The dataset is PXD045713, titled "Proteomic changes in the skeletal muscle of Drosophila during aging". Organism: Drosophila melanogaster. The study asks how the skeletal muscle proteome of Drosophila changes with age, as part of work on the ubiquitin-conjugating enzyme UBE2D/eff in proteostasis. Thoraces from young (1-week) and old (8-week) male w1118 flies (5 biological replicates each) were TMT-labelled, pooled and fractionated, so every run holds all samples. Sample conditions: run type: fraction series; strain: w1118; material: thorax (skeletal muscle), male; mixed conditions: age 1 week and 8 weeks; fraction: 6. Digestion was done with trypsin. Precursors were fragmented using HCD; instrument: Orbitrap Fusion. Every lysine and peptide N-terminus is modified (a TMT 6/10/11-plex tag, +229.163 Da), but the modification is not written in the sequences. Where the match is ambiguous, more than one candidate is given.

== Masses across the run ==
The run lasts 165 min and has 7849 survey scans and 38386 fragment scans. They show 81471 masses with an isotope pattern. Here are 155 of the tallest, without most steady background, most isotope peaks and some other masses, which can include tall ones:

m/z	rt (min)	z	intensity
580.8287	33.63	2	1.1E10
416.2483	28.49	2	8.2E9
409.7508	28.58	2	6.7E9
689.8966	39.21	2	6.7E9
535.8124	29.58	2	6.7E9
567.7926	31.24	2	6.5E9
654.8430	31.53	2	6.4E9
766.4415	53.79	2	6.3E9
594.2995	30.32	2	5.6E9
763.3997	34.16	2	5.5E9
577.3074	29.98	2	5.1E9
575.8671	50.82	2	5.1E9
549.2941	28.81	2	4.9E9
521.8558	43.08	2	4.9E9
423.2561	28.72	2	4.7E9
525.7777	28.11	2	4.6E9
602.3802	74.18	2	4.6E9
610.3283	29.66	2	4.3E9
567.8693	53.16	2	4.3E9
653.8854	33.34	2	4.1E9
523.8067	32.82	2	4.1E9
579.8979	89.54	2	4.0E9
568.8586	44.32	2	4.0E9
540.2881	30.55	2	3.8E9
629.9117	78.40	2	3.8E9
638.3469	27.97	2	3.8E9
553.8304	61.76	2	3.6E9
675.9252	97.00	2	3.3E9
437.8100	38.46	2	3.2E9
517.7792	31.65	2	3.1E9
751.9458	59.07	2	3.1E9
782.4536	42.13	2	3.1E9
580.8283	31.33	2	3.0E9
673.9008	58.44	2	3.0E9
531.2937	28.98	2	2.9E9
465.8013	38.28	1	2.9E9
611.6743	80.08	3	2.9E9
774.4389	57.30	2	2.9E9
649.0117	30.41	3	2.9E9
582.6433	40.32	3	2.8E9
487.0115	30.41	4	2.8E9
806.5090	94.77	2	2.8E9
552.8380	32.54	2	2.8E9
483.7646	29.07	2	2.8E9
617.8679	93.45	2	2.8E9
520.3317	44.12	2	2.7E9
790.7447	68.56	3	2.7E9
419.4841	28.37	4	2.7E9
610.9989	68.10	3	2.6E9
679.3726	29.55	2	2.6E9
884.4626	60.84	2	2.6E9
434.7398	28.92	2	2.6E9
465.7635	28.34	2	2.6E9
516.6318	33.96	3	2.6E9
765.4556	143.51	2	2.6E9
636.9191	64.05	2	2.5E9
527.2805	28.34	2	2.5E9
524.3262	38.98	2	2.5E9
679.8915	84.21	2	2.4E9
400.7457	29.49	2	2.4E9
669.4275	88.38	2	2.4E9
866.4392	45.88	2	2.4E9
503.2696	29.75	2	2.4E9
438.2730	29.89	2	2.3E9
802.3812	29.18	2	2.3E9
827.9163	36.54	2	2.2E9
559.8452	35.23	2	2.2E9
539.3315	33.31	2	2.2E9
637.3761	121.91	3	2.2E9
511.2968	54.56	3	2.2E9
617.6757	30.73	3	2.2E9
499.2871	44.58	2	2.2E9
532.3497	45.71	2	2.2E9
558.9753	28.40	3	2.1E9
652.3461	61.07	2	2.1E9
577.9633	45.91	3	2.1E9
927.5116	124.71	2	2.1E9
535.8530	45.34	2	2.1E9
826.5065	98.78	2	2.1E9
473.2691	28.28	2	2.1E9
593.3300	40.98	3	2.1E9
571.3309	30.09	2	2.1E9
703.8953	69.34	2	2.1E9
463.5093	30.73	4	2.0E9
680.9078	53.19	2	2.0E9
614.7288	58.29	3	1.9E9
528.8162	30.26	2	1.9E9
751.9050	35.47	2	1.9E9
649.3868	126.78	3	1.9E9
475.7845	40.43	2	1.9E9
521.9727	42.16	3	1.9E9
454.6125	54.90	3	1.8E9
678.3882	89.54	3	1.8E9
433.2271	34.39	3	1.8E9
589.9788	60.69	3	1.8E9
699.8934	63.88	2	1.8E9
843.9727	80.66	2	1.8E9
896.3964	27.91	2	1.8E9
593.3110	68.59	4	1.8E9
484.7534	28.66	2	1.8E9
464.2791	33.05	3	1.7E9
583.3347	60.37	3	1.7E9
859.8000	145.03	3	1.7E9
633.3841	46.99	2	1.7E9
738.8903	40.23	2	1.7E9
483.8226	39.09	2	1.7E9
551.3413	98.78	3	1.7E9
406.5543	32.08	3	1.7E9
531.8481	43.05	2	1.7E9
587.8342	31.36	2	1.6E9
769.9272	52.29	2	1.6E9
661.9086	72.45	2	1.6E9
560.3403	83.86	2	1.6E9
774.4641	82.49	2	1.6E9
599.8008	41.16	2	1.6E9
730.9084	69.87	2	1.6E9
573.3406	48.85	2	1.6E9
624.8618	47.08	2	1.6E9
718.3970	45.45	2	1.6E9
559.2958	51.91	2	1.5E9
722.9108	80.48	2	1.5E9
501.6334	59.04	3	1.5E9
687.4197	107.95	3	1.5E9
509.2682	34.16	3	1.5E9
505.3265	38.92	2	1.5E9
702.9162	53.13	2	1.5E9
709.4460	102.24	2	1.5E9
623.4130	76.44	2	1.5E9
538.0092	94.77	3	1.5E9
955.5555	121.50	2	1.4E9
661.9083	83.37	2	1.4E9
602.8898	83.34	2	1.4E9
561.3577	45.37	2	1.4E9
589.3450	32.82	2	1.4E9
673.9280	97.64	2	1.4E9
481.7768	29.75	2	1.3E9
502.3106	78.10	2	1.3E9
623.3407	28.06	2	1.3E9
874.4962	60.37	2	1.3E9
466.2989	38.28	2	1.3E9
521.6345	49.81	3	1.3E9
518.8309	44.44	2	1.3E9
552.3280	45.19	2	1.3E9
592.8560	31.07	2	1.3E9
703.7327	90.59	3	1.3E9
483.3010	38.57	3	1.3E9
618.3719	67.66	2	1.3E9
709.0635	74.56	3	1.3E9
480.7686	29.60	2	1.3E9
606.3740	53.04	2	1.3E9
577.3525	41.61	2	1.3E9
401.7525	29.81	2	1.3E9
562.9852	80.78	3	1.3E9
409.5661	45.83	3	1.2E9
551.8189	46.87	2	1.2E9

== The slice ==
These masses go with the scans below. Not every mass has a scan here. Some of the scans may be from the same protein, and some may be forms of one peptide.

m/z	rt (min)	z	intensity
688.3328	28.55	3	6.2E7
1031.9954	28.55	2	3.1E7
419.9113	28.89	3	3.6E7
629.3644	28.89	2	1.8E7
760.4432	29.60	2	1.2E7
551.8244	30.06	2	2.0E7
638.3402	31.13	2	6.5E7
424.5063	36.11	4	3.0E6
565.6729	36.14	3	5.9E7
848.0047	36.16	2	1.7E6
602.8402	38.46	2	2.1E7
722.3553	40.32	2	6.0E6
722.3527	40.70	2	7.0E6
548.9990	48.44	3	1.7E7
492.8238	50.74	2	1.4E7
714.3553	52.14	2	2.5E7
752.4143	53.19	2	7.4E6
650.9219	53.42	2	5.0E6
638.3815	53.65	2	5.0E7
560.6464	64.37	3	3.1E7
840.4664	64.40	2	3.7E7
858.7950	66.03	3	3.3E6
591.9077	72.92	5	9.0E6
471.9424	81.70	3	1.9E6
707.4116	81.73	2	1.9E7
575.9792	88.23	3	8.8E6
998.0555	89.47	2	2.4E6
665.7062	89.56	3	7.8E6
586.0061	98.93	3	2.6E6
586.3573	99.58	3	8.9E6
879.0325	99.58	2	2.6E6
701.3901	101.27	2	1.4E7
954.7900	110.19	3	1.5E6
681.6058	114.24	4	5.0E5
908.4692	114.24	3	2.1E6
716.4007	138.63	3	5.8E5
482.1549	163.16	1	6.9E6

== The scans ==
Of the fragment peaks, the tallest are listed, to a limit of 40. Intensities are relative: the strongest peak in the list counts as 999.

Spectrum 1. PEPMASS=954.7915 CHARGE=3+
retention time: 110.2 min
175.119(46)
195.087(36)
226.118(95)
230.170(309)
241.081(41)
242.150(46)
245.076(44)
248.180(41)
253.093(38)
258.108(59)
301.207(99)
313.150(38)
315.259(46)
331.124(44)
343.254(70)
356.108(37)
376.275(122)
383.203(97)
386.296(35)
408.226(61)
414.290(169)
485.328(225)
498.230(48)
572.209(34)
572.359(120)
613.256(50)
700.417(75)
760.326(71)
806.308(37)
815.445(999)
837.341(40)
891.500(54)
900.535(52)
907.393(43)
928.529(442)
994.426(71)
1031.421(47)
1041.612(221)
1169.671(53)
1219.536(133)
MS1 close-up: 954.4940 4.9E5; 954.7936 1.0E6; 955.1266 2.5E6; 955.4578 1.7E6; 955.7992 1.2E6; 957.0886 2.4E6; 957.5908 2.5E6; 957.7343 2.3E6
Best match: AIASQDLLQEDETPQSFFDDHGLG
Assignment confidence: near certain, 99%
From: AP complex subunit sigma (AP-1sigma, Q9VCF4)
Peak annotations:
195.087,internal HG
226.118,internal PQ
230.170,cleaved tag
242.150,internal LQ
245.076,internal ED
253.093,internal DH
258.108,internal QE
301.207,b1
313.150,internal PQS
331.124,internal SQD
383.203,y4
386.296,a2
414.290,b2
485.328,b3
498.230,y5
572.359,b4
613.256,y6
700.417,b5
760.326,y7
815.445,b6
900.535,a7
907.393,y8
928.529,b7
994.426,y9
1041.612,b8
1169.671,b9
1219.536,y11

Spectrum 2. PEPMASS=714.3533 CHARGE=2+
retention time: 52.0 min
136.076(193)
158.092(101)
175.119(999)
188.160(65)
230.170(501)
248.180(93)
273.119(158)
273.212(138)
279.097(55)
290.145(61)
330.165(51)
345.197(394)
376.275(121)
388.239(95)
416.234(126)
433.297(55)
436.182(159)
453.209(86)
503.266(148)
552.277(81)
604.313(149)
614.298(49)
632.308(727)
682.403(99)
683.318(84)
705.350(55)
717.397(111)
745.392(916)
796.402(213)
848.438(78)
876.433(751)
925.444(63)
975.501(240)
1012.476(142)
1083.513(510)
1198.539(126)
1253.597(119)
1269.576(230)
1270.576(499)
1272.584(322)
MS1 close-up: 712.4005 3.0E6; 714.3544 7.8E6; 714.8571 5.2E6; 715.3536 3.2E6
Best match: DASELMVYDR
Assignment confidence: near certain, 99%
From: Phytanoyl-CoA dioxygenase domain containing 1 (Phyhd1, Q9VGY8)
Peak annotations:
136.076,Y immonium
158.092,y1-NH3
175.119,y1
230.170,cleaved tag
273.119,y2-NH3
279.097,internal YD
290.145,y2
330.165,internal SEL
345.197,b1
388.239,a2
416.234,b2
436.182,y3-NH3
453.209,y3
503.266,b3
552.277,y4
604.313,a4
614.298,b4-H2O
632.308,b4
683.318,y5
705.350,prec-H2O 2+
717.397,a5
745.392,b5
796.402,y6
848.438,a6
876.433,b6
925.444,y7
975.501,b7
1012.476,y8
1083.513,y9
1253.597,b9

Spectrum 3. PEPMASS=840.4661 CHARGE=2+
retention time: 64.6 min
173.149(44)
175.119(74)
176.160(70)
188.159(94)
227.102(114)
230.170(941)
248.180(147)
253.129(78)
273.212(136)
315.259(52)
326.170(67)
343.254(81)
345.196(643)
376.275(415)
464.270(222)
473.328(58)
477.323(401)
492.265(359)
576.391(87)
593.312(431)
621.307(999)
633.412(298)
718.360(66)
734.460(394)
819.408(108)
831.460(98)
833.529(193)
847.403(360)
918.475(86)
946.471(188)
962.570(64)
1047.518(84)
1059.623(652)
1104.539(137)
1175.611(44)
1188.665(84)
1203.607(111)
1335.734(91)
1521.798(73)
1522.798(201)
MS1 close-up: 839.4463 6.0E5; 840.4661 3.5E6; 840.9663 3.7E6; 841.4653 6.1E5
Best match: DFEPEVTGVTK
Assignment confidence: near certain, 99%
From: Protein henna (Hn, P17276)
Peak annotations:
227.102,internal EP
230.170,cleaved tag
326.170,internal PEV
345.196,b1
376.275,y1
464.270,a2
477.323,y2
492.265,b2
576.391,y3
593.312,a3
621.307,b3
633.412,y4
718.360,b4
734.460,y5
819.408,a5
831.460,prec-H2O 2+
833.529,y6
847.403,b5
918.475,a6
946.471,b6
962.570,y7
1047.518,b7
1059.623,y8
1104.539,b8
1175.611,a9
1188.665,y9
1203.607,b9
1335.734,y10

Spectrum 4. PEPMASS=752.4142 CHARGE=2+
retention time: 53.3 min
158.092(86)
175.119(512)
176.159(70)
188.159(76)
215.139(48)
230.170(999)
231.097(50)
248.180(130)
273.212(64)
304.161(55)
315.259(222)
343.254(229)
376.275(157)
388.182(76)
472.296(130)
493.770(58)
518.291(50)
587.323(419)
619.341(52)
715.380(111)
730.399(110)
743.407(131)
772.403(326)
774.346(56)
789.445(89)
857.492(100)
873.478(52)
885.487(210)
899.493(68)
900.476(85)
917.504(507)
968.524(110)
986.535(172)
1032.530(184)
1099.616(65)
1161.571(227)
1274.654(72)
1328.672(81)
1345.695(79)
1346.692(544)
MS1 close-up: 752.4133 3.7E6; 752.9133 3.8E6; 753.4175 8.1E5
Best match: IEDQGLTLTER
Assignment confidence: near certain, 99%
From: GH26960p (Porin2, Q9VKP2)
Peak annotations:
158.092,y1-NH3
175.119,y1
215.139,internal LT
230.170,cleaved tag
231.097,internal TE
304.161,y2
315.259,a1
343.254,b1
388.182,y3-NH3
472.296,b2
518.291,y4
587.323,b3
619.341,y5
715.380,b4
743.407,prec-H2O 2+
772.403,b5
789.445,y7
857.492,a6
885.487,b6
899.493,y8-H2O
900.476,y8-NH3
917.504,y8
968.524,b7-H2O
986.535,b7
1032.530,y9
1099.616,b8
1161.571,y10

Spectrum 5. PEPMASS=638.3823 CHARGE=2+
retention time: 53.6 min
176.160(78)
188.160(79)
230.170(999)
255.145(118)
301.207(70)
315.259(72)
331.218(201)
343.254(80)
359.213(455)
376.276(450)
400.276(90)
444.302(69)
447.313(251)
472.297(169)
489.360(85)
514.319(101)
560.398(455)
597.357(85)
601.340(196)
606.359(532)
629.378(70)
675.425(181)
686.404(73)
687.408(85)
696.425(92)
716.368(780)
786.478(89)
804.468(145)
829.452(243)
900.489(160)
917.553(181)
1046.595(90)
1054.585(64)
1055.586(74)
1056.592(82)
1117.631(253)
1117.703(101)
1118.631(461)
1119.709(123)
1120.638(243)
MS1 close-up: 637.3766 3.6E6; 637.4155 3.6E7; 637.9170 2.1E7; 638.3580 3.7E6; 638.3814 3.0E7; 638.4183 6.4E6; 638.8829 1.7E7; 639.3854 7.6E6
Best match: ELEDLAK
Assignment confidence: near certain, 99%
From: LD36273p (sni, Q9W3H4)
Peak annotations:
230.170,cleaved tag
331.218,a1
359.213,b1
376.276,y1
444.302,a2
447.313,y2
472.297,b2
560.398,y3
601.340,b3
629.378,prec-H2O 2+
675.425,y4
716.368,b4
804.468,y5
829.452,b5
900.489,b6
917.553,y6

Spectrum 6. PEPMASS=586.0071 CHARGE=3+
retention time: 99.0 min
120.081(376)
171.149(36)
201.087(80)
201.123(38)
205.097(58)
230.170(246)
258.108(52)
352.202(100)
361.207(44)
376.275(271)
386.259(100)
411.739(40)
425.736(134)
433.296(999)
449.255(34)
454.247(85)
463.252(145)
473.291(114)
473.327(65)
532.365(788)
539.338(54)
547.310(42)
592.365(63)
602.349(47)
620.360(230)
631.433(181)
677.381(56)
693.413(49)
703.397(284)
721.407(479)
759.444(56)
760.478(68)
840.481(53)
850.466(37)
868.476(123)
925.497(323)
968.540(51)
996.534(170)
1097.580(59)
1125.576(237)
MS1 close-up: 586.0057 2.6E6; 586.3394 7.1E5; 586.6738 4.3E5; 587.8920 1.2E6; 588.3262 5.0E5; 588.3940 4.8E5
Best match: GVSFTFGAEVVGK
Assignment confidence: near certain, 99%
From: Serine/threonine-protein phosphatase alpha-1 isoform (Pp1alpha-96A, P48461)
Peak annotations:
120.081,F immonium
201.087,internal AE
205.097,internal FG
230.170,cleaved tag
258.108,internal GAE
376.275,y1
386.259,b2
433.296,y2
473.291,b3
532.365,y3
592.365,a4
602.349,b4-H2O
620.360,b4
631.433,y4
693.413,a5
703.397,b5-H2O
721.407,b5
760.478,y5
840.481,a6
850.466,b6-H2O
868.476,b6
925.497,b7
968.540,a8
996.534,b8
1097.580,a9
1125.576,b9

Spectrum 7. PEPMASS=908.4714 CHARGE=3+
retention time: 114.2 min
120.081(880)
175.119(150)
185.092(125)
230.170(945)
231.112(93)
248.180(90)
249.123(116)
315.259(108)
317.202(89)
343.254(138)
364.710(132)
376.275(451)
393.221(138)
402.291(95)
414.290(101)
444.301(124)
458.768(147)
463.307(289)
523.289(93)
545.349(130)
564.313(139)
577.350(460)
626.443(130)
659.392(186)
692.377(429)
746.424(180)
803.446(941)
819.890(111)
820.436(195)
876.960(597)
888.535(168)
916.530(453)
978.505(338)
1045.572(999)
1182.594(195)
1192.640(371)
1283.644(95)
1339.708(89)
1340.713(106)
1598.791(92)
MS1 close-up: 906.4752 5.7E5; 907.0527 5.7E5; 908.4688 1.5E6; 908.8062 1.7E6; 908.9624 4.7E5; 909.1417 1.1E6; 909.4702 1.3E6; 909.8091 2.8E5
Best match: TLTNSGIEFFTTGFASQDNSK
Assignment confidence: near certain, 99%
From: GH26960p (Porin2, Q9VKP2)
Peak annotations:
120.081,F immonium
230.170,cleaved tag
231.112,internal FT-H2O
249.123,internal FT
376.275,y1
444.301,b2
463.307,y2
545.349,b3
577.350,y3
659.392,b4
692.377,y4
746.424,b5
803.446,b6
820.436,y5
888.535,a7
916.530,b7
978.505,y7
1045.572,b8
1182.594,y9
1192.640,b9
1283.644,y10
1339.708,b10
1340.713,b10 isotope

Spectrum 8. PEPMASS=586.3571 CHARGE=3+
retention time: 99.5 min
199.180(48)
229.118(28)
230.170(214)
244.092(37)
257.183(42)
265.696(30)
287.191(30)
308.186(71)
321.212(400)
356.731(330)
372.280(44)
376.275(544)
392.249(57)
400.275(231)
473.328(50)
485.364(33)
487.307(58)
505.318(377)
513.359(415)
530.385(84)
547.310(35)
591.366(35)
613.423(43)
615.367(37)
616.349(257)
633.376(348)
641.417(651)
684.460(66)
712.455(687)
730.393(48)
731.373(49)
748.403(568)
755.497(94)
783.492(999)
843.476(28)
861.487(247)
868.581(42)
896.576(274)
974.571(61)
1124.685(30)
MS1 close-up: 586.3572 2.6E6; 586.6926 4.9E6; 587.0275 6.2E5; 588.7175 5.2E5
Best match: GLLQAALLDQEK
Assignment confidence: near certain, 99%
From: Nuclear pore complex protein Nup214 (Nup214, Q9W1X4)
Peak annotations:
229.118,internal LD
230.170,cleaved tag
244.092,internal DQ
287.191,b1
308.186,y3-H2O 2+
372.280,a2
376.275,y1
400.275,b2
485.364,a3
487.307,y2-H2O
505.318,y2
513.359,b3
613.423,a4
615.367,y3-H2O
616.349,y3-NH3
633.376,y3
641.417,b4
684.460,a5
712.455,b5
730.393,y4-H2O
731.373,y4-NH3
748.403,y4
755.497,a6
783.492,b6
843.476,y5-H2O
861.487,y5
868.581,a7
896.576,b7
974.571,y6
1124.685,b9

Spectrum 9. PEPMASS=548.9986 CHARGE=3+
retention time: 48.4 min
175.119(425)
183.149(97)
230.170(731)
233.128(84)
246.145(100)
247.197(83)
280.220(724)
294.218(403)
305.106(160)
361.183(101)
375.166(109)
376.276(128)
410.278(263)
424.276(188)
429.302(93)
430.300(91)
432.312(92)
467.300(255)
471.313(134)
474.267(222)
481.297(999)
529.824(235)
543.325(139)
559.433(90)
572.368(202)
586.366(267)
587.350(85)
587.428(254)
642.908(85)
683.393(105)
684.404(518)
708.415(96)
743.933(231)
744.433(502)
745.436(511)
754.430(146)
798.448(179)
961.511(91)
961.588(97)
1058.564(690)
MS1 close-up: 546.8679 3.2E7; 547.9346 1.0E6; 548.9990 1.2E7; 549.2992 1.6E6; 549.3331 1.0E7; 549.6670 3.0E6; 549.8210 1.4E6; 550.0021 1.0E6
Best match: KPYNPILGER
Assignment confidence: near certain, 99%
From: Oxysterol-binding protein (Orp8, A0A0B4JCZ0)
Peak annotations:
175.119,y1
230.170,cleaved tag
294.218,b1 2+
361.183,y3
375.166,internal PYN
424.276,b3 2+
474.267,y4
481.297,b4 2+
529.824,b5 2+
543.325,prec-NH3 3+
559.433,a1
586.366,b6 2+
587.350,y5
587.428,b1
642.908,b7 2+
684.404,y6
798.448,y7
961.511,y8
961.588,b4
1058.564,y9

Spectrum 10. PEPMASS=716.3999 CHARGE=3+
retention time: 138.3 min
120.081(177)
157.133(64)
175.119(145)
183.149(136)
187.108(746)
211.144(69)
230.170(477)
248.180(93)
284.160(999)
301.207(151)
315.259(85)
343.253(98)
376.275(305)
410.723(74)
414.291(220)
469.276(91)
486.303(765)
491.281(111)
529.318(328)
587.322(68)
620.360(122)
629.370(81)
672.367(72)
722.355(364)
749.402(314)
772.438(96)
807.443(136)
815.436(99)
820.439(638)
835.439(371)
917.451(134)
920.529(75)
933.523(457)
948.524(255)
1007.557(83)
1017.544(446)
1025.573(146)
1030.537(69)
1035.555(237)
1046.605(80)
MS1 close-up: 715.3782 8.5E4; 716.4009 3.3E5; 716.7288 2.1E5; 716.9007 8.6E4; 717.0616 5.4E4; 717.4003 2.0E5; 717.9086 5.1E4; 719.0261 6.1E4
Best match: YLNEALLAINMADPITR
Assignment confidence: very likely, 90%
From: Enhancer of mRNA-decapping protein 4 homolog (Ge-1, Q9VKK1)
Peak annotations:
175.119,y1
230.170,cleaved tag
469.276,y4-NH3
486.303,y4
620.360,b3
672.367,y6
749.402,b4
820.439,b5
917.451,y8
933.523,b6
1030.537,y9
1046.605,b7

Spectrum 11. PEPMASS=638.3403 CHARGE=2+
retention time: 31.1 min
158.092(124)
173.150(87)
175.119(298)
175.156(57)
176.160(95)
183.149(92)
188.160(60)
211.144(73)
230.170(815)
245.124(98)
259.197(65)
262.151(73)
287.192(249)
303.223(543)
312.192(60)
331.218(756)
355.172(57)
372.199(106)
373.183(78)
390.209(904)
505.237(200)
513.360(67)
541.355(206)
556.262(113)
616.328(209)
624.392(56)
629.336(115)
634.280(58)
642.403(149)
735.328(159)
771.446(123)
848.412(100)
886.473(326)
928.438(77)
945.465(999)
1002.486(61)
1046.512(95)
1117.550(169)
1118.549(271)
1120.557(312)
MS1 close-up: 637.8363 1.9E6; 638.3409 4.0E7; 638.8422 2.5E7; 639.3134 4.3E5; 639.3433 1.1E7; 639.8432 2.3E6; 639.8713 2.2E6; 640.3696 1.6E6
Best match: TPLTEDQSR
Assignment confidence: near certain, 99%
From: IA-2 protein tyrosine phosphatase, isoform C (IA-2, Q9VPV8)
Peak annotations:
158.092,y1-NH3
175.119,y1
183.149,internal PL-CO
211.144,internal PL
230.170,cleaved tag
245.124,y2-NH3
262.151,y2
303.223,a1
312.192,internal PLT
331.218,b1
372.199,y3-H2O
373.183,y3-NH3
390.209,y3
505.237,y4
513.360,a3
541.355,b3
556.262,internal PLTED
624.392,b4-H2O
629.336,prec-H2O 2+
634.280,y5
642.403,b4
735.328,y6
771.446,b5
848.412,y7
886.473,b6
928.438,y8-NH3
945.465,y8

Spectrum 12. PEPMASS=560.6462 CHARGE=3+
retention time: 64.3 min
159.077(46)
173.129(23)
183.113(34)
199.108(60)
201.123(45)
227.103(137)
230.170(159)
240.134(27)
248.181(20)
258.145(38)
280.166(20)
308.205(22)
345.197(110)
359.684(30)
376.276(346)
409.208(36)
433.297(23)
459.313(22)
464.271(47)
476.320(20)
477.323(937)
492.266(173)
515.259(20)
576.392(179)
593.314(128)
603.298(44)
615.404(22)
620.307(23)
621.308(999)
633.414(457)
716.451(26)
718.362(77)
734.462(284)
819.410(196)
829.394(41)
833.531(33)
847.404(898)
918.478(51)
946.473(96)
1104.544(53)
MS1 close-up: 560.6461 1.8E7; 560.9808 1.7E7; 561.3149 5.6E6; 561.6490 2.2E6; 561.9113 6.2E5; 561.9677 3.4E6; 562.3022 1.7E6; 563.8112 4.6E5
The same neutral mass as scan 3, in a different charge state and at about the same time. Shared peaks include that scan's b6, b8, y1, y2, y3, y4, y5 and y6.
Best match: DFEPEVTGVTK
Assignment confidence: near certain, 99%
From: Protein henna (Hn, P17276)
Peak annotations:
159.077,internal TG
173.129,internal VT-CO
183.113,internal VT-H2O
199.108,internal EP-CO
201.123,internal VT
227.103,internal EP
230.170,cleaved tag
240.134,internal VTG-H2O
258.145,internal VTG
308.205,y4-H2O 2+
345.197,b1
376.276,y1
459.313,y2-H2O
464.271,a2
477.323,y2
492.266,b2
576.392,y3
593.314,a3
603.298,b3-H2O
615.404,y4-H2O
621.308,b3
633.414,y4
716.451,y5-H2O
718.362,b4
734.462,y5
819.410,a5
829.394,b5-H2O
833.531,y6
847.404,b5
918.478,a6
946.473,b6
1104.544,b8

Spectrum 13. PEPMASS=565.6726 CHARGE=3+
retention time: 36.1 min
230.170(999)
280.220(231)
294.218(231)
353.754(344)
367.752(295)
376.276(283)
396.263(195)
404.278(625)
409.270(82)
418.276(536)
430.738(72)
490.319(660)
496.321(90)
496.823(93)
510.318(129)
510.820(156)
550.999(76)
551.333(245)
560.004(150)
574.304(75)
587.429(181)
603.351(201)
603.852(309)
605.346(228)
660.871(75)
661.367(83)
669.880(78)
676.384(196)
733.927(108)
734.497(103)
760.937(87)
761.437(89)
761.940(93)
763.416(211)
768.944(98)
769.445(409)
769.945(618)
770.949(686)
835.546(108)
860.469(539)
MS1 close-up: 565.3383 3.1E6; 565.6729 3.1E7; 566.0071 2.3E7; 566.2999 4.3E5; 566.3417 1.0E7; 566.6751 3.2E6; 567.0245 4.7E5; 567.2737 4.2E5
Best match: KFTPSADNK
Assignment confidence: near certain, 99%
From: LD07162p (vig, Q9V426)
Peak annotations:
230.170,cleaved tag
294.218,b1 2+
367.752,b2 2+
376.276,y1
409.270,b3-H2O 2+
418.276,b3 2+
430.738,y6 2+
490.319,y2
510.318,b5 2+
510.820,b5 2+ isotope
587.429,b1
603.351,b7 2+
605.346,y3
676.384,y4
734.497,b2
763.416,y5
835.546,b3
860.469,y6

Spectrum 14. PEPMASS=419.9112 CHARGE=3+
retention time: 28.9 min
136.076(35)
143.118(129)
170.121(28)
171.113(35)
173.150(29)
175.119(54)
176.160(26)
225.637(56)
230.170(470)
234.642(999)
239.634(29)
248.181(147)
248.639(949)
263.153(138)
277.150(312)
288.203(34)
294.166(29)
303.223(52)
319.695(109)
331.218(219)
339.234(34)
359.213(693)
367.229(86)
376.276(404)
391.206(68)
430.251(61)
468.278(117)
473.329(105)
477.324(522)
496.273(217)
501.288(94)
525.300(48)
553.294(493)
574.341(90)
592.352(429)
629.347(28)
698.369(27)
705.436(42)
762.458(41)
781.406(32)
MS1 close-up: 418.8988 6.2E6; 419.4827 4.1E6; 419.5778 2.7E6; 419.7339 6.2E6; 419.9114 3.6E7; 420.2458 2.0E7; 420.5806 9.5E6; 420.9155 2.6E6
Best match: EHGLDTK
Assignment confidence: near certain, 99%
From: RH67738p (CG30373, Q8IGB5)
Peak annotations:
143.118,internal GL-CO
171.113,internal GL
230.170,cleaved tag
239.634,b2-H2O 2+
248.639,b2 2+
277.150,b3 2+
331.218,a1
359.213,b1
376.276,y1
391.206,b5 2+
468.278,a2
477.324,y2
496.273,b2
525.300,a3
553.294,b3
574.341,y3-H2O
592.352,y3
705.436,y4
762.458,y5
781.406,b5

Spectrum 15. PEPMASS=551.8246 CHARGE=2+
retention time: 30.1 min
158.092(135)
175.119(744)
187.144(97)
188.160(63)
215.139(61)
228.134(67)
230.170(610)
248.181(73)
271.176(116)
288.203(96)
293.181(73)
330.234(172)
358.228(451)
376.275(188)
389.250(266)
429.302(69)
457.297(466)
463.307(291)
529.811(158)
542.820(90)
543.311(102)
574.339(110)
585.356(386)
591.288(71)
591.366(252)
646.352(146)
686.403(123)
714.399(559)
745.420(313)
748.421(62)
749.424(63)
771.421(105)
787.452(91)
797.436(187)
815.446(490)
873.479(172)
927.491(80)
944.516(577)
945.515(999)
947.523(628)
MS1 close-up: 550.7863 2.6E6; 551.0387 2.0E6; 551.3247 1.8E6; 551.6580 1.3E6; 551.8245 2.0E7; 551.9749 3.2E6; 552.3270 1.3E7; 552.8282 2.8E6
Best match: QVQETIR
Assignment confidence: near certain, 99%
From: Enhancer of mRNA-decapping protein 4 homolog (Ge-1, Q9VKK1)
Peak annotations:
158.092,y1-NH3
175.119,y1
187.144,internal TI-CO
215.139,internal TI
228.134,internal VQ
230.170,cleaved tag
271.176,y2-NH3
288.203,y2
330.234,a1
358.228,b1
389.250,y3
429.302,a2
457.297,b2
542.820,prec-H2O 2+
543.311,prec-NH3 2+
585.356,b3
646.352,y5
686.403,a4
714.399,b4
745.420,y6
787.452,a5
797.436,b5-H2O
815.446,b5

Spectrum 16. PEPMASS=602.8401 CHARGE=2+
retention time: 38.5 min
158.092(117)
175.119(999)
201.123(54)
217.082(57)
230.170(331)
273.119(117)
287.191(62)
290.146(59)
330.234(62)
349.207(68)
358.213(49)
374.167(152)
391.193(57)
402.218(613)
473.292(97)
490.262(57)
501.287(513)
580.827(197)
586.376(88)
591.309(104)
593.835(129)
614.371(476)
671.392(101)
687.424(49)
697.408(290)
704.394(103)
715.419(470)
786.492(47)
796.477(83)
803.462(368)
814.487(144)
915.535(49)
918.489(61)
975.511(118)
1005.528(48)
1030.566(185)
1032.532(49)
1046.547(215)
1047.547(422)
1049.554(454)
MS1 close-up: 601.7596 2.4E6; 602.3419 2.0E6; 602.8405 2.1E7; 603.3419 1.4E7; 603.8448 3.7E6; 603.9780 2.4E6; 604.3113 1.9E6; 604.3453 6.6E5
Best match: GDVITVTDR
Assignment confidence: near certain, 99%
From: Growth factor receptor-bound protein 2 (drk, Q08012)
Peak annotations:
158.092,y1-NH3
175.119,y1
201.123,internal TV
217.082,internal TD
230.170,cleaved tag
273.119,y2-NH3
287.191,b1
290.146,y2
374.167,y3-NH3
391.193,y3
402.218,b2
473.292,a3
490.262,y4
501.287,b3
586.376,a4
591.309,y5
593.835,prec-H2O 2+
614.371,b4
687.424,a5
697.408,b5-H2O
704.394,y6
715.419,b5
786.492,a6
796.477,b6-H2O
803.462,y7
814.487,b6
915.535,b7
918.489,y8
1030.566,b8

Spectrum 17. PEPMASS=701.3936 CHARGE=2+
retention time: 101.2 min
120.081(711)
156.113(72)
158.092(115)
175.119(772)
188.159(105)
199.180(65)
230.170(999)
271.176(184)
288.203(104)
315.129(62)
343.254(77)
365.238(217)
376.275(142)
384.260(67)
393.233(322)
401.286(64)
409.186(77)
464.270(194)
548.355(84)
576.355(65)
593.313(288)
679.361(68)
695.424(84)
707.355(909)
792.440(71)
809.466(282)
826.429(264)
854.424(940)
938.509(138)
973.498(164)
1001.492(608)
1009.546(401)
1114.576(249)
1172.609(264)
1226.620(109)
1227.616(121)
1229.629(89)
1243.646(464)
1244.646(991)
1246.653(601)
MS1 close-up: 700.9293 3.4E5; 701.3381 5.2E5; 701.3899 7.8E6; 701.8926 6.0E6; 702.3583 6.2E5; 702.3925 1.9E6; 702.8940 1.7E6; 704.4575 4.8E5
Best match: YAENFFLLR
Assignment confidence: very likely, 90%
From: Serine/threonine-protein phosphatase alpha-1 isoform (Pp1alpha-96A, P48461)
Peak annotations:
120.081,F immonium
158.092,y1-NH3
175.119,y1
230.170,cleaved tag
271.176,y2-NH3
288.203,y2
315.129,internal AEN
365.238,a1
384.260,y3-NH3
393.233,b1
401.286,y3
409.186,internal NFF
464.270,b2
548.355,y4
593.313,b3
679.361,a4
695.424,y5
707.355,b4
792.440,y6-NH3
809.466,y6
826.429,a5
854.424,b5
938.509,y7
973.498,a6
1001.492,b6
1009.546,y8
1114.576,b7

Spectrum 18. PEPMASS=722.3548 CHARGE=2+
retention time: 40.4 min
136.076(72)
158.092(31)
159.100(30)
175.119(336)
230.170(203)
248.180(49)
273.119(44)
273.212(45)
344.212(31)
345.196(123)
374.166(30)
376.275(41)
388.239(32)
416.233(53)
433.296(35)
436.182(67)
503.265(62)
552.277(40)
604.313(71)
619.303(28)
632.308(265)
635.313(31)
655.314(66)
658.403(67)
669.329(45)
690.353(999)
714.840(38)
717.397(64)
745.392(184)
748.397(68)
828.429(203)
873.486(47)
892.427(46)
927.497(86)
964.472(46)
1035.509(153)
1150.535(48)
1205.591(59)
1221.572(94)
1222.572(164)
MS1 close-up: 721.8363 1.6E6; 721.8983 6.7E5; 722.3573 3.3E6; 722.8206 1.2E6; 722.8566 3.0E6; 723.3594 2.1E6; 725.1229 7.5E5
Compared with scan 2, the neutral mass is about 16.00 Da heavier. Recurring here: that scan's b1, b2, b3, b4, b5, y1 and y4. Shifted by that mass: scan 2's b6 to 892.427.
Best match: DASELM[+15.9949]VYDR
Assignment confidence: near certain, 99%
From: Phytanoyl-CoA dioxygenase domain containing 1 (Phyhd1, Q9VGY8)
Peak annotations:
136.076,Y immonium
158.092,y1-NH3
175.119,y1
230.170,cleaved tag
273.119,y2-NH3
345.196,b1
388.239,a2
416.233,b2
436.182,y3-NH3
503.265,b3
552.277,y4
604.313,a4
632.308,b4
635.313,y5-CH4SO
690.353,prec-CH4SO 2+
717.397,a5
745.392,b5
748.397,y6-CH4SO
828.429,b6-CH4SO
892.427,b6
927.497,b7-CH4SO
964.472,y8-CH4SO
1035.509,y9-CH4SO
1205.591,b9-CH4SO

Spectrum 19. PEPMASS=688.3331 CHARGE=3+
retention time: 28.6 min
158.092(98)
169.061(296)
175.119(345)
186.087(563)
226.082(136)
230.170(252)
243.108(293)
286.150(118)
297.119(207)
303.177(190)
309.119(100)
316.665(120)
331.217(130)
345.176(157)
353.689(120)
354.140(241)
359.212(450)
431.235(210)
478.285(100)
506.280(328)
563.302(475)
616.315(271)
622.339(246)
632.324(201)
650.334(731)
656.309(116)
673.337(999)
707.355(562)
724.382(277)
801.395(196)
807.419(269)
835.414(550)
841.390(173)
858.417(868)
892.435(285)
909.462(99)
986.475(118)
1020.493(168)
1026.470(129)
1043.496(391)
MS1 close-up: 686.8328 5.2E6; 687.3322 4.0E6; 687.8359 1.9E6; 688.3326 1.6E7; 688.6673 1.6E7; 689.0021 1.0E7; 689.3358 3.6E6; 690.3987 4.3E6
Best match: EFGSGQGQGQGQGGQQQR
Assignment confidence: near certain, 99%
From: LD07162p (vig, Q9V426)
Peak annotations:
158.092,y1-NH3
175.119,y1
186.087,internal GQ
230.170,cleaved tag
243.108,internal GQG
286.150,y2-NH3
303.177,y2
331.217,a1
359.212,b1
431.235,y3
478.285,a2
506.280,b2
563.302,b3
616.315,y5
622.339,a4
632.324,b4-H2O
650.334,b4
656.309,y6-NH3
673.337,y6
707.355,b5
801.395,y7
807.419,a6
835.414,b6
841.390,y8-NH3
858.417,y8
892.435,b7
986.475,y9
1020.493,b8
1026.470,y10-NH3
1043.496,y10

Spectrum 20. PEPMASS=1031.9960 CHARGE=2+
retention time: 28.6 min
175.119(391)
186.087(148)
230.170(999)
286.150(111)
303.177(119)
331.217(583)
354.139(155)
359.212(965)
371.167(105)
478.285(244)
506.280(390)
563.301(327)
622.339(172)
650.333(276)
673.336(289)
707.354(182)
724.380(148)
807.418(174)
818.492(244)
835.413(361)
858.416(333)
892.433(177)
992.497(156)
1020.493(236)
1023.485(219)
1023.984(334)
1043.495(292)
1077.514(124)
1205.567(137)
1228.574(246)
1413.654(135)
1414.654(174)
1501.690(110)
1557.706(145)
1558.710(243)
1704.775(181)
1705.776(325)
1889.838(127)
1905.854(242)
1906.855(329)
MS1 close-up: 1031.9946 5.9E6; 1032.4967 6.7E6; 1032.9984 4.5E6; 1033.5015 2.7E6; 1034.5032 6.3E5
The same neutral mass as scan 19, at another charge and at about the same time. The peaks in common include scan 19's b6, b7, b8, y1, y2, y6, y8 and y10.
Best match: EFGSGQGQGQGQGGQQQR
Assignment confidence: near certain, 99%
From: LD07162p (vig, Q9V426)
Peak annotations:
175.119,y1
186.087,internal GQ
230.170,cleaved tag
286.150,y2-NH3
303.177,y2
331.217,a1
359.212,b1
371.167,internal GQGQ
478.285,a2
506.280,b2
563.301,b3
622.339,a4
650.333,b4
673.336,y6
707.354,b5
807.418,a6
835.413,b6
858.416,y8
892.433,b7
992.497,a8
1020.493,b8
1023.485,prec-NH3 2+
1023.984,prec-NH3 2+ isotope
1043.495,y10
1077.514,b9
1205.567,b10
1228.574,y12
1413.654,y14
1414.654,y14 isotope
1557.706,y16
1558.710,y16 isotope
1704.775,y17
1705.776,y17 isotope

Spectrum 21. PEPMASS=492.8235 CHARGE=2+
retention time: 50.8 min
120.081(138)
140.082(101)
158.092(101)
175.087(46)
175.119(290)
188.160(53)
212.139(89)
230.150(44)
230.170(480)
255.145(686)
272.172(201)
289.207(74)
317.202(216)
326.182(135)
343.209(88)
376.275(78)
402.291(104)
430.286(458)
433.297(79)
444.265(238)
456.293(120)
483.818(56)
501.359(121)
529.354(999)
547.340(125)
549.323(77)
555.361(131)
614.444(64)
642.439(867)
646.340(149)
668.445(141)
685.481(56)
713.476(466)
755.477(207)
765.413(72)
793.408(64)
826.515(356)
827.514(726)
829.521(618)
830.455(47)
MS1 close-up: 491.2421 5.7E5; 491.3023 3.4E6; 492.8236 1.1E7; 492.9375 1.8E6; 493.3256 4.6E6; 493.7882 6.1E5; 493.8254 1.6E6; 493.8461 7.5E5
Best match: SLVLAPR
Assignment confidence: near certain, 99%
From: Oxysterol-binding protein (Orp8, A0A0B4JCZ0)
Peak annotations:
158.092,y1-NH3
175.119,y1
230.170,cleaved tag
255.145,y2-NH3
272.172,y2
289.207,a1
317.202,b1
326.182,y3-NH3
343.209,y3
402.291,a2
430.286,b2
456.293,y4
483.818,prec-H2O 2+
501.359,a3
529.354,b3
555.361,y5
614.444,a4
642.439,b4
668.445,y6
685.481,a5
713.476,b5

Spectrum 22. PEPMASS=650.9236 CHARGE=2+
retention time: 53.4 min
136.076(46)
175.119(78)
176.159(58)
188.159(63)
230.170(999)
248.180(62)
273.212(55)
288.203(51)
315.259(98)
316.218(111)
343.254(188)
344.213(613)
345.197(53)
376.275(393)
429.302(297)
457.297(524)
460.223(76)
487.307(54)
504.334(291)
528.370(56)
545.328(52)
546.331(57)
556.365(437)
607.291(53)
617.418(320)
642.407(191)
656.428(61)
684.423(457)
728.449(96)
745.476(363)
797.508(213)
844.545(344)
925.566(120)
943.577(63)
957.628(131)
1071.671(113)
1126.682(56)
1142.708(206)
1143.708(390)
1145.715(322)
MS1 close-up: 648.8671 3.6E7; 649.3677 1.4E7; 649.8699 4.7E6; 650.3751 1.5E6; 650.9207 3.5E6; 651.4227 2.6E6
Best match: NIVQLQK
Assignment confidence: near certain, 99%
From: Nuclear pore complex protein Nup214 (Nup214, Q9W1X4)
Peak annotations:
230.170,cleaved tag
316.218,a1
344.213,b1
376.275,y1
429.302,a2
457.297,b2
487.307,y2-NH3
504.334,y2
528.370,a3
556.365,b3
617.418,y3
642.407,prec-NH3 2+
656.428,a4
684.423,b4
728.449,y4-NH3
745.476,y4
797.508,b5
844.545,y5
925.566,b6
957.628,y6

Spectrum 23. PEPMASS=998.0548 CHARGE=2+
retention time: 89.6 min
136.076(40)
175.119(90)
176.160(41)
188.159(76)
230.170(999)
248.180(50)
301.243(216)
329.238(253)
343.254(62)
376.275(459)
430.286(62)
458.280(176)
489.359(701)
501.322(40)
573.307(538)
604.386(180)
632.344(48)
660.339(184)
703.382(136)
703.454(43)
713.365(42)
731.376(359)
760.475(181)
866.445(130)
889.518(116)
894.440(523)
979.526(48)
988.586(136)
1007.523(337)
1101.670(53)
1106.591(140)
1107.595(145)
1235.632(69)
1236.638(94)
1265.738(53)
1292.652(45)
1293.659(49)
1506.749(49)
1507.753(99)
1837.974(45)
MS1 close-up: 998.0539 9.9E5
Best match: VEDSAYIVEGVDIK
Assignment confidence: near certain, 99%
From: Protein henna (Hn, P17276)
Peak annotations:
136.076,Y immonium
230.170,cleaved tag
301.243,a1
329.238,b1
376.275,y1
430.286,a2
458.280,b2
489.359,y2
573.307,b3
604.386,y3
632.344,a4
660.339,b4
703.382,a5
703.454,y4
713.365,b5-H2O
731.376,b5
760.475,y5
866.445,a6
889.518,y6
894.440,b6
979.526,a7
988.586,y7
1007.523,b7
1101.670,y8
1106.591,b8
1107.595,b8 isotope
1235.632,b9
1236.638,b9 isotope
1292.652,b10
1293.659,b10 isotope
1506.749,b12

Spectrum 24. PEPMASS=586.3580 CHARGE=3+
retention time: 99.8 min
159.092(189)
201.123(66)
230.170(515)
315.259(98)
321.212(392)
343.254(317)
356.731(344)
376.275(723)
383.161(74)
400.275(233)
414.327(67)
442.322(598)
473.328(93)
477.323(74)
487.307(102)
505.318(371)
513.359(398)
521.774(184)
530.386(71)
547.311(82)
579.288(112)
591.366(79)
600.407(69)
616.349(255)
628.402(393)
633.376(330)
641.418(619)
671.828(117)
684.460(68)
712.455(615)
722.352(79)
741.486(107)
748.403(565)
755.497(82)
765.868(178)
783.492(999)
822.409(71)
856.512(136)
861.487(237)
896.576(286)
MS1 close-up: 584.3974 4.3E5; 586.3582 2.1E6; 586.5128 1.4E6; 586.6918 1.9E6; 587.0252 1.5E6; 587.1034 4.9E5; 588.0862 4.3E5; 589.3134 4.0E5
Same precursor as scan 8 and at about the same time. Recurring here: that scan's b5, b6, b7, y1, y2, y3, y4 and y5.
Best match: GLLQAALLDQEK
Assignment confidence: near certain, 98%
From: Nuclear pore complex protein Nup214 (Nup214, Q9W1X4)
Peak annotations:
230.170,cleaved tag
376.275,y1
400.275,b2
487.307,y2-H2O
505.318,y2
513.359,b3
616.349,y3-NH3
633.376,y3
641.418,b4
684.460,a5
712.455,b5
748.403,y4
755.497,a6
783.492,b6
861.487,y5
896.576,b7

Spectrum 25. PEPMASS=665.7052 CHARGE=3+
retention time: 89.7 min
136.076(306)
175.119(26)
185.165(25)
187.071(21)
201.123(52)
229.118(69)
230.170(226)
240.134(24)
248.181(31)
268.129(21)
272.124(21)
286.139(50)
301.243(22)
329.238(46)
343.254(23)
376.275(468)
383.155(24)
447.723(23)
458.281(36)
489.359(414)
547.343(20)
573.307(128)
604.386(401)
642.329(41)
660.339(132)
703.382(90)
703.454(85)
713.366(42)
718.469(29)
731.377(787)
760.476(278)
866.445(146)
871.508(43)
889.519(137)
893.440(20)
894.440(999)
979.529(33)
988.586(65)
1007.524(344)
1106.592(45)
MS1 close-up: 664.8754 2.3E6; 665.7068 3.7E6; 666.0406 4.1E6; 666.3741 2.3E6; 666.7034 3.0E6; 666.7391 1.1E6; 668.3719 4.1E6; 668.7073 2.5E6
The same neutral mass as scan 23, at another charge and at about the same time. Recurring here: scan 23's b8, y1, y2, y3, y4, y5, y6 and y7.
Best match: VEDSAYIVEGVDIK
Assignment confidence: near certain, 99%
From: Protein henna (Hn, P17276)
Peak annotations:
136.076,Y immonium
187.071,internal EG
201.123,internal VE-CO
229.118,internal VE
230.170,cleaved tag
268.129,internal VEG-H2O
272.124,internal GVD
286.139,internal VEG
301.243,a1
329.238,b1
376.275,y1
458.281,b2
489.359,y2
573.307,b3
604.386,y3
642.329,b4-H2O
660.339,b4
703.382,a5
703.454,y4
713.366,b5-H2O
731.377,b5
760.476,y5
866.445,a6
871.508,y6-H2O
889.519,y6
894.440,b6
979.529,a7
988.586,y7
1007.524,b7
1106.592,b8

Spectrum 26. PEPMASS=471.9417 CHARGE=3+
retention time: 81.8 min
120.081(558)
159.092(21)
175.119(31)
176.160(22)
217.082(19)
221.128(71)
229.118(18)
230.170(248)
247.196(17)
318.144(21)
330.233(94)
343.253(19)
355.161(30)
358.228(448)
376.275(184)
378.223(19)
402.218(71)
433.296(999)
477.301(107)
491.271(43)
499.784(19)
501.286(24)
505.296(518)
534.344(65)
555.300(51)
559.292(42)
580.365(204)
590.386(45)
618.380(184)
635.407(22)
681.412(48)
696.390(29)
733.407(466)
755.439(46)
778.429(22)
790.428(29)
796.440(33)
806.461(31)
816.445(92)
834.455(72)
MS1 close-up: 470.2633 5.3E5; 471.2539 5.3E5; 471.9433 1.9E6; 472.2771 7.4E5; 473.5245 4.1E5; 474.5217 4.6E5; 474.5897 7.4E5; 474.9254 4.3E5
Best match: QFLDTFGK
Assignment confidence: near certain, 99%
From: Enhancer of mRNA-decapping protein 4 homolog (Ge-1, Q9VKK1)
Peak annotations:
120.081,F immonium
217.082,internal DT
229.118,internal LD
230.170,cleaved tag
330.233,a1
358.228,b1
376.275,y1
433.296,y2
477.301,a2
505.296,b2
580.365,y3
590.386,a3
618.380,b3
681.412,y4
733.407,b4
778.429,y5-H2O
796.440,y5
806.461,a5
816.445,b5-H2O
834.455,b5

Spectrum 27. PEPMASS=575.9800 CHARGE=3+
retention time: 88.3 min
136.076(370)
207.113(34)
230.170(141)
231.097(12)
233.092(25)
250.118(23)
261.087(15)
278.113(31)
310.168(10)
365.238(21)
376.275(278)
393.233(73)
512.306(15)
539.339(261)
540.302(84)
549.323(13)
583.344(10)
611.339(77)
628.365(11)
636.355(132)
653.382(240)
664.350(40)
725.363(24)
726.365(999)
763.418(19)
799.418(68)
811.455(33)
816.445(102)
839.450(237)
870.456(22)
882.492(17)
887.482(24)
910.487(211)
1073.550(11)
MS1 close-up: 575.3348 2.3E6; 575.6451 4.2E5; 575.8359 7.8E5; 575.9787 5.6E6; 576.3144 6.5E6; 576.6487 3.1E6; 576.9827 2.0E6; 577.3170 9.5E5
Best match: YFADIAYNYK
Assignment confidence: near certain, 99%
From: Protein henna (Hn, P17276)
Peak annotations:
136.076,Y immonium
230.170,cleaved tag
250.118,internal YN-CO
278.113,internal YN
365.238,a1
376.275,y1
393.233,b1
512.306,a2
539.339,y2
540.302,b2
583.344,a3
611.339,b3
636.355,y3-NH3
653.382,y3
726.365,b4
799.418,y4-NH3
811.455,a5
816.445,y4
839.450,b5
870.456,y5-NH3
882.492,a6
887.482,y5
910.487,b6
1073.550,b7

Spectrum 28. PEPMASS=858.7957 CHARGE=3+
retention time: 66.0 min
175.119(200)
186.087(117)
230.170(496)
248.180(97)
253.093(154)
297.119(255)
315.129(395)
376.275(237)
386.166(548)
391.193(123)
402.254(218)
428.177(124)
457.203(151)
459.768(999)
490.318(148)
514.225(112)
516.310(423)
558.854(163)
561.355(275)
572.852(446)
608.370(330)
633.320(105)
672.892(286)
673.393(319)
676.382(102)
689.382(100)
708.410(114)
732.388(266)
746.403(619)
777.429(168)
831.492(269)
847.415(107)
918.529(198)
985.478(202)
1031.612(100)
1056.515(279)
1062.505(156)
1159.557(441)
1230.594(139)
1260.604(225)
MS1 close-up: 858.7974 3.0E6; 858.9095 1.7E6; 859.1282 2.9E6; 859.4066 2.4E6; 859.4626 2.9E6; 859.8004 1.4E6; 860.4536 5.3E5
Best match: KTDDLLAEAPSQDVIESER
Assignment confidence: near certain, 99%
From: Ribosome biogenesis protein BOP1 homolog (CG5033, Q7K0Y1)
Peak annotations:
175.119,y1
230.170,cleaved tag
391.193,y3
402.254,b3 2+
428.177,internal PSQD
459.768,b4 2+
516.310,b5 2+
572.852,b6 2+
608.370,b7 2+
633.320,y5
672.892,b8 2+
673.393,b8 2+ isotope
708.410,b9 2+
732.388,y6
847.415,y7
918.529,b4
985.478,y18-H2O 2+
1031.612,b5
1062.505,y9
1159.557,y10
1230.594,y11

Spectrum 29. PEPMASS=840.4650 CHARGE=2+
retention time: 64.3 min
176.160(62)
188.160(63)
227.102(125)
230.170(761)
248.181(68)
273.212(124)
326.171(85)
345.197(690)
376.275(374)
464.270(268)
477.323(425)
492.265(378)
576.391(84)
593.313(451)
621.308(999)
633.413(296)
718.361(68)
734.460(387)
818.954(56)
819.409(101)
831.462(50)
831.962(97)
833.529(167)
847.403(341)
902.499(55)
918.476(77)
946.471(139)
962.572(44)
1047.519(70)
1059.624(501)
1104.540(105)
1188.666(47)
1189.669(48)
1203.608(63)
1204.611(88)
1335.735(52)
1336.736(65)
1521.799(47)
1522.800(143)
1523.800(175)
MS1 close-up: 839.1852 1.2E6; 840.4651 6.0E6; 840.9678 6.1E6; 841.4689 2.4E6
The same neutral mass as scan 12, at another charge and at about the same time. Shared peaks include that scan's b6, b8, y1, y2, y3, y4, y5 and y6.
Best match: DFEPEVTGVTK
Assignment confidence: near certain, 99%
From: Protein henna (Hn, P17276)
Peak annotations:
227.102,internal EP
230.170,cleaved tag
326.171,internal PEV
345.197,b1
376.275,y1
464.270,a2
477.323,y2
492.265,b2
576.391,y3
593.313,a3
621.308,b3
633.413,y4
718.361,b4
734.460,y5
819.409,a5
831.462,prec-H2O 2+
831.962,prec-H2O 2+ isotope
833.529,y6
847.403,b5
918.476,a6
946.471,b6
962.572,y7
1047.519,b7
1059.624,y8
1104.540,b8
1188.666,y9
1189.669,y9 isotope
1203.608,b9
1204.611,b9 isotope
1335.735,y10
1336.736,y10 isotope

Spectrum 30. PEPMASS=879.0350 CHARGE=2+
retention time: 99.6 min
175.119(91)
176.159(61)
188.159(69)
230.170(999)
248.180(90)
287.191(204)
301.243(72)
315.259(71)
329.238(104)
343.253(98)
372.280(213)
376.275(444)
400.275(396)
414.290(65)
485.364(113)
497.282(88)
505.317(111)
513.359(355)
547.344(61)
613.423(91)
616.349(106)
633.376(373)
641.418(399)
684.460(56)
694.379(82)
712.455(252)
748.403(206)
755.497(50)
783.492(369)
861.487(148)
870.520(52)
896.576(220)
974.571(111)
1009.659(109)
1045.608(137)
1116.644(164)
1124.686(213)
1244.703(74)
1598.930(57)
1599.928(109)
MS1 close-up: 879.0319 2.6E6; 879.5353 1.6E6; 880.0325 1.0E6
Same neutral mass as scan 24, in a different charge state and at about the same time. The peaks in common include scan 24's b5, b6, b7, y1, y2, y3, y4 and y5.
Best match: GLLQAALLDQEK
Assignment confidence: near certain, 99%
From: Nuclear pore complex protein Nup214 (Nup214, Q9W1X4)
Peak annotations:
230.170,cleaved tag
287.191,b1
372.280,a2
376.275,y1
400.275,b2
485.364,a3
505.317,y2
513.359,b3
613.423,a4
616.349,y3-NH3
633.376,y3
641.418,b4
684.460,a5
712.455,b5
748.403,y4
755.497,a6
783.492,b6
861.487,y5
870.520,prec-NH3 2+
896.576,b7
974.571,y6
1009.659,b8
1045.608,y7
1116.644,y8
1124.686,b9
1244.703,y9

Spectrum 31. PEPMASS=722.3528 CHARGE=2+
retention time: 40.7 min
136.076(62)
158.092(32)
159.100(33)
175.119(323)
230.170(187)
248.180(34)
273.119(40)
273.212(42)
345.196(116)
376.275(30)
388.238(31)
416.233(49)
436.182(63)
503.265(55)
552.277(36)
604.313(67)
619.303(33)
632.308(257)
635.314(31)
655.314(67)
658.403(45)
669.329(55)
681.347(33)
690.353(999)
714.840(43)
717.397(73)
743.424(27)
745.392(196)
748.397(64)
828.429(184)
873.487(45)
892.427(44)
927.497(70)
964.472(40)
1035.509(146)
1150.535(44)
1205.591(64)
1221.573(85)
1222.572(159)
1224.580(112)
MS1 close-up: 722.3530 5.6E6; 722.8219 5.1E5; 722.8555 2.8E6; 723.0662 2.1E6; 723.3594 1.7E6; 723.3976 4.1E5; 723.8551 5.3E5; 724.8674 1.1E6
Same precursor as scan 18 and at about the same time. The peaks in common include that scan's b1, b2, b3, b4, b5, b6, y1 and y4.
Best match: DASELM[+15.9949]VYDR
Assignment confidence: near certain, 99%
From: Phytanoyl-CoA dioxygenase domain containing 1 (Phyhd1, Q9VGY8)
Peak annotations:
136.076,Y immonium
158.092,y1-NH3
175.119,y1
230.170,cleaved tag
273.119,y2-NH3
345.196,b1
388.238,a2
416.233,b2
436.182,y3-NH3
503.265,b3
552.277,y4
604.313,a4
632.308,b4
635.314,y5-CH4SO
690.353,prec-CH4SO 2+
717.397,a5
745.392,b5
748.397,y6-CH4SO
828.429,b6-CH4SO
892.427,b6
927.497,b7-CH4SO
964.472,y8-CH4SO
1035.509,y9-CH4SO
1205.591,b9-CH4SO

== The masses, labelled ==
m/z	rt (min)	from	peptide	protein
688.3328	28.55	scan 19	EFGSGQGQGQGQGGQQQR	vig
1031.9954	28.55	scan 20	EFGSGQGQGQGQGGQQQR	vig
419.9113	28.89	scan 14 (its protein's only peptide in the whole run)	EHGLDTK	RH67738p (Q8IGB5) (rests on one peptide)
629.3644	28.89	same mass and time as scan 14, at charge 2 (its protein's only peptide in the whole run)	EHGLDTK	RH67738p (Q8IGB5) (rests on one peptide)
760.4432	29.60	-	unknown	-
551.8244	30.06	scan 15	QVQETIR	Ge-1
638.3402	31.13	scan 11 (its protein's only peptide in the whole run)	TPLTEDQSR	IA-2 (rests on one peptide)
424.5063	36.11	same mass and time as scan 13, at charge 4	KFTPSADNK	vig
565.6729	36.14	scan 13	KFTPSADNK	vig
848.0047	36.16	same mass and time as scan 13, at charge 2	KFTPSADNK	vig
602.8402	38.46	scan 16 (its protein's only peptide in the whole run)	GDVITVTDR	drk (rests on one peptide)
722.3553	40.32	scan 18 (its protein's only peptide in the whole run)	DASELM[+15.9949]VYDR	Phyhd1 (rests on one peptide)
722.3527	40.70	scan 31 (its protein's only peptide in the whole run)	DASELM[+15.9949]VYDR	Phyhd1 (rests on one peptide)
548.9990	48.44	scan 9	KPYNPILGER	Orp8
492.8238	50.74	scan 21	SLVLAPR	Orp8
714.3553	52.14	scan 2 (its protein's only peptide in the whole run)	DASELMVYDR	Phyhd1 (rests on one peptide)
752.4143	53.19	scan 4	IEDQGLTLTER	Porin2
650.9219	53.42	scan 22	NIVQLQK	Nup214
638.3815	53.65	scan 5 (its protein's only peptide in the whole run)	ELEDLAK	sni (rests on one peptide)
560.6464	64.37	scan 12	DFEPEVTGVTK	Hn
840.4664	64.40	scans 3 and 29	DFEPEVTGVTK	Hn
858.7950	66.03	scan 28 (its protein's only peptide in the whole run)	KTDDLLAEAPSQDVIESER	CG5033 (rests on one peptide)
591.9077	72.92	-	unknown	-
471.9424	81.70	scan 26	QFLDTFGK	Ge-1
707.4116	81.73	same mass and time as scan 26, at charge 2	QFLDTFGK	Ge-1
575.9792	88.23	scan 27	YFADIAYNYK	Hn
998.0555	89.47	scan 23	VEDSAYIVEGVDIK	Hn
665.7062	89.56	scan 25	VEDSAYIVEGVDIK	Hn
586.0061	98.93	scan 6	GVSFTFGAEVVGK	Pp1alpha-96A
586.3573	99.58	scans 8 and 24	GLLQAALLDQEK	Nup214
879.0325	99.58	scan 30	GLLQAALLDQEK	Nup214
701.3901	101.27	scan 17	YAENFFLLR	Pp1alpha-96A
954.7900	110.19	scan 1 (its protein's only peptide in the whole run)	AIASQDLLQEDETPQSFFDDHGLG	AP-1sigma (rests on one peptide)
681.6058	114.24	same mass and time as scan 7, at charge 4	TLTNSGIEFFTTGFASQDNSK	Porin2
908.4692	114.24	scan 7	TLTNSGIEFFTTGFASQDNSK	Porin2
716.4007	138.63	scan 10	YLNEALLAINMADPITR	Ge-1
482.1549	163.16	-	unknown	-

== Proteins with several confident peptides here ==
- Scans 3, 12, 23, 25, 27 and 29: 3 peptides of Protein henna (Hn, P17276). These scans cover residues 14-27, 159-168 and 365-375 of its 452 residues.
- Scans 4 and 7: 2 peptides of GH26960p (Porin2, Q9VKP2). These scans cover residues 34-54 and 65-75 of its 293 residues.
- Scans 6 and 17: 2 peptides of Serine/threonine-protein phosphatase alpha-1 isoform (Pp1alpha-96A, P48461). These scans cover residues 112-120 and 220-232 of its 327 residues.
- Scans 8, 22, 24 and 30: 2 peptides of Nuclear pore complex protein Nup214 (Nup214, Q9W1X4). These scans cover residues 792-803 and 845-851 of its 1711 residues.
- Scans 9 and 21: 2 peptides of Oxysterol-binding protein (Orp8, A0A0B4JCZ0). These scans cover residues 546-555 and 883-889 of its 990 residues.
- Scans 10, 15 and 26: 3 peptides of Enhancer of mRNA-decapping protein 4 homolog (Ge-1, Q9VKK1). These scans cover residues 1063-1070, 1185-1191 and 1293-1309 of its 1354 residues.
- Scans 13, 19 and 20: 2 peptides of LD07162p (vig, Q9V426). These scans cover residues 99-107 and 136-153 of its 490 residues.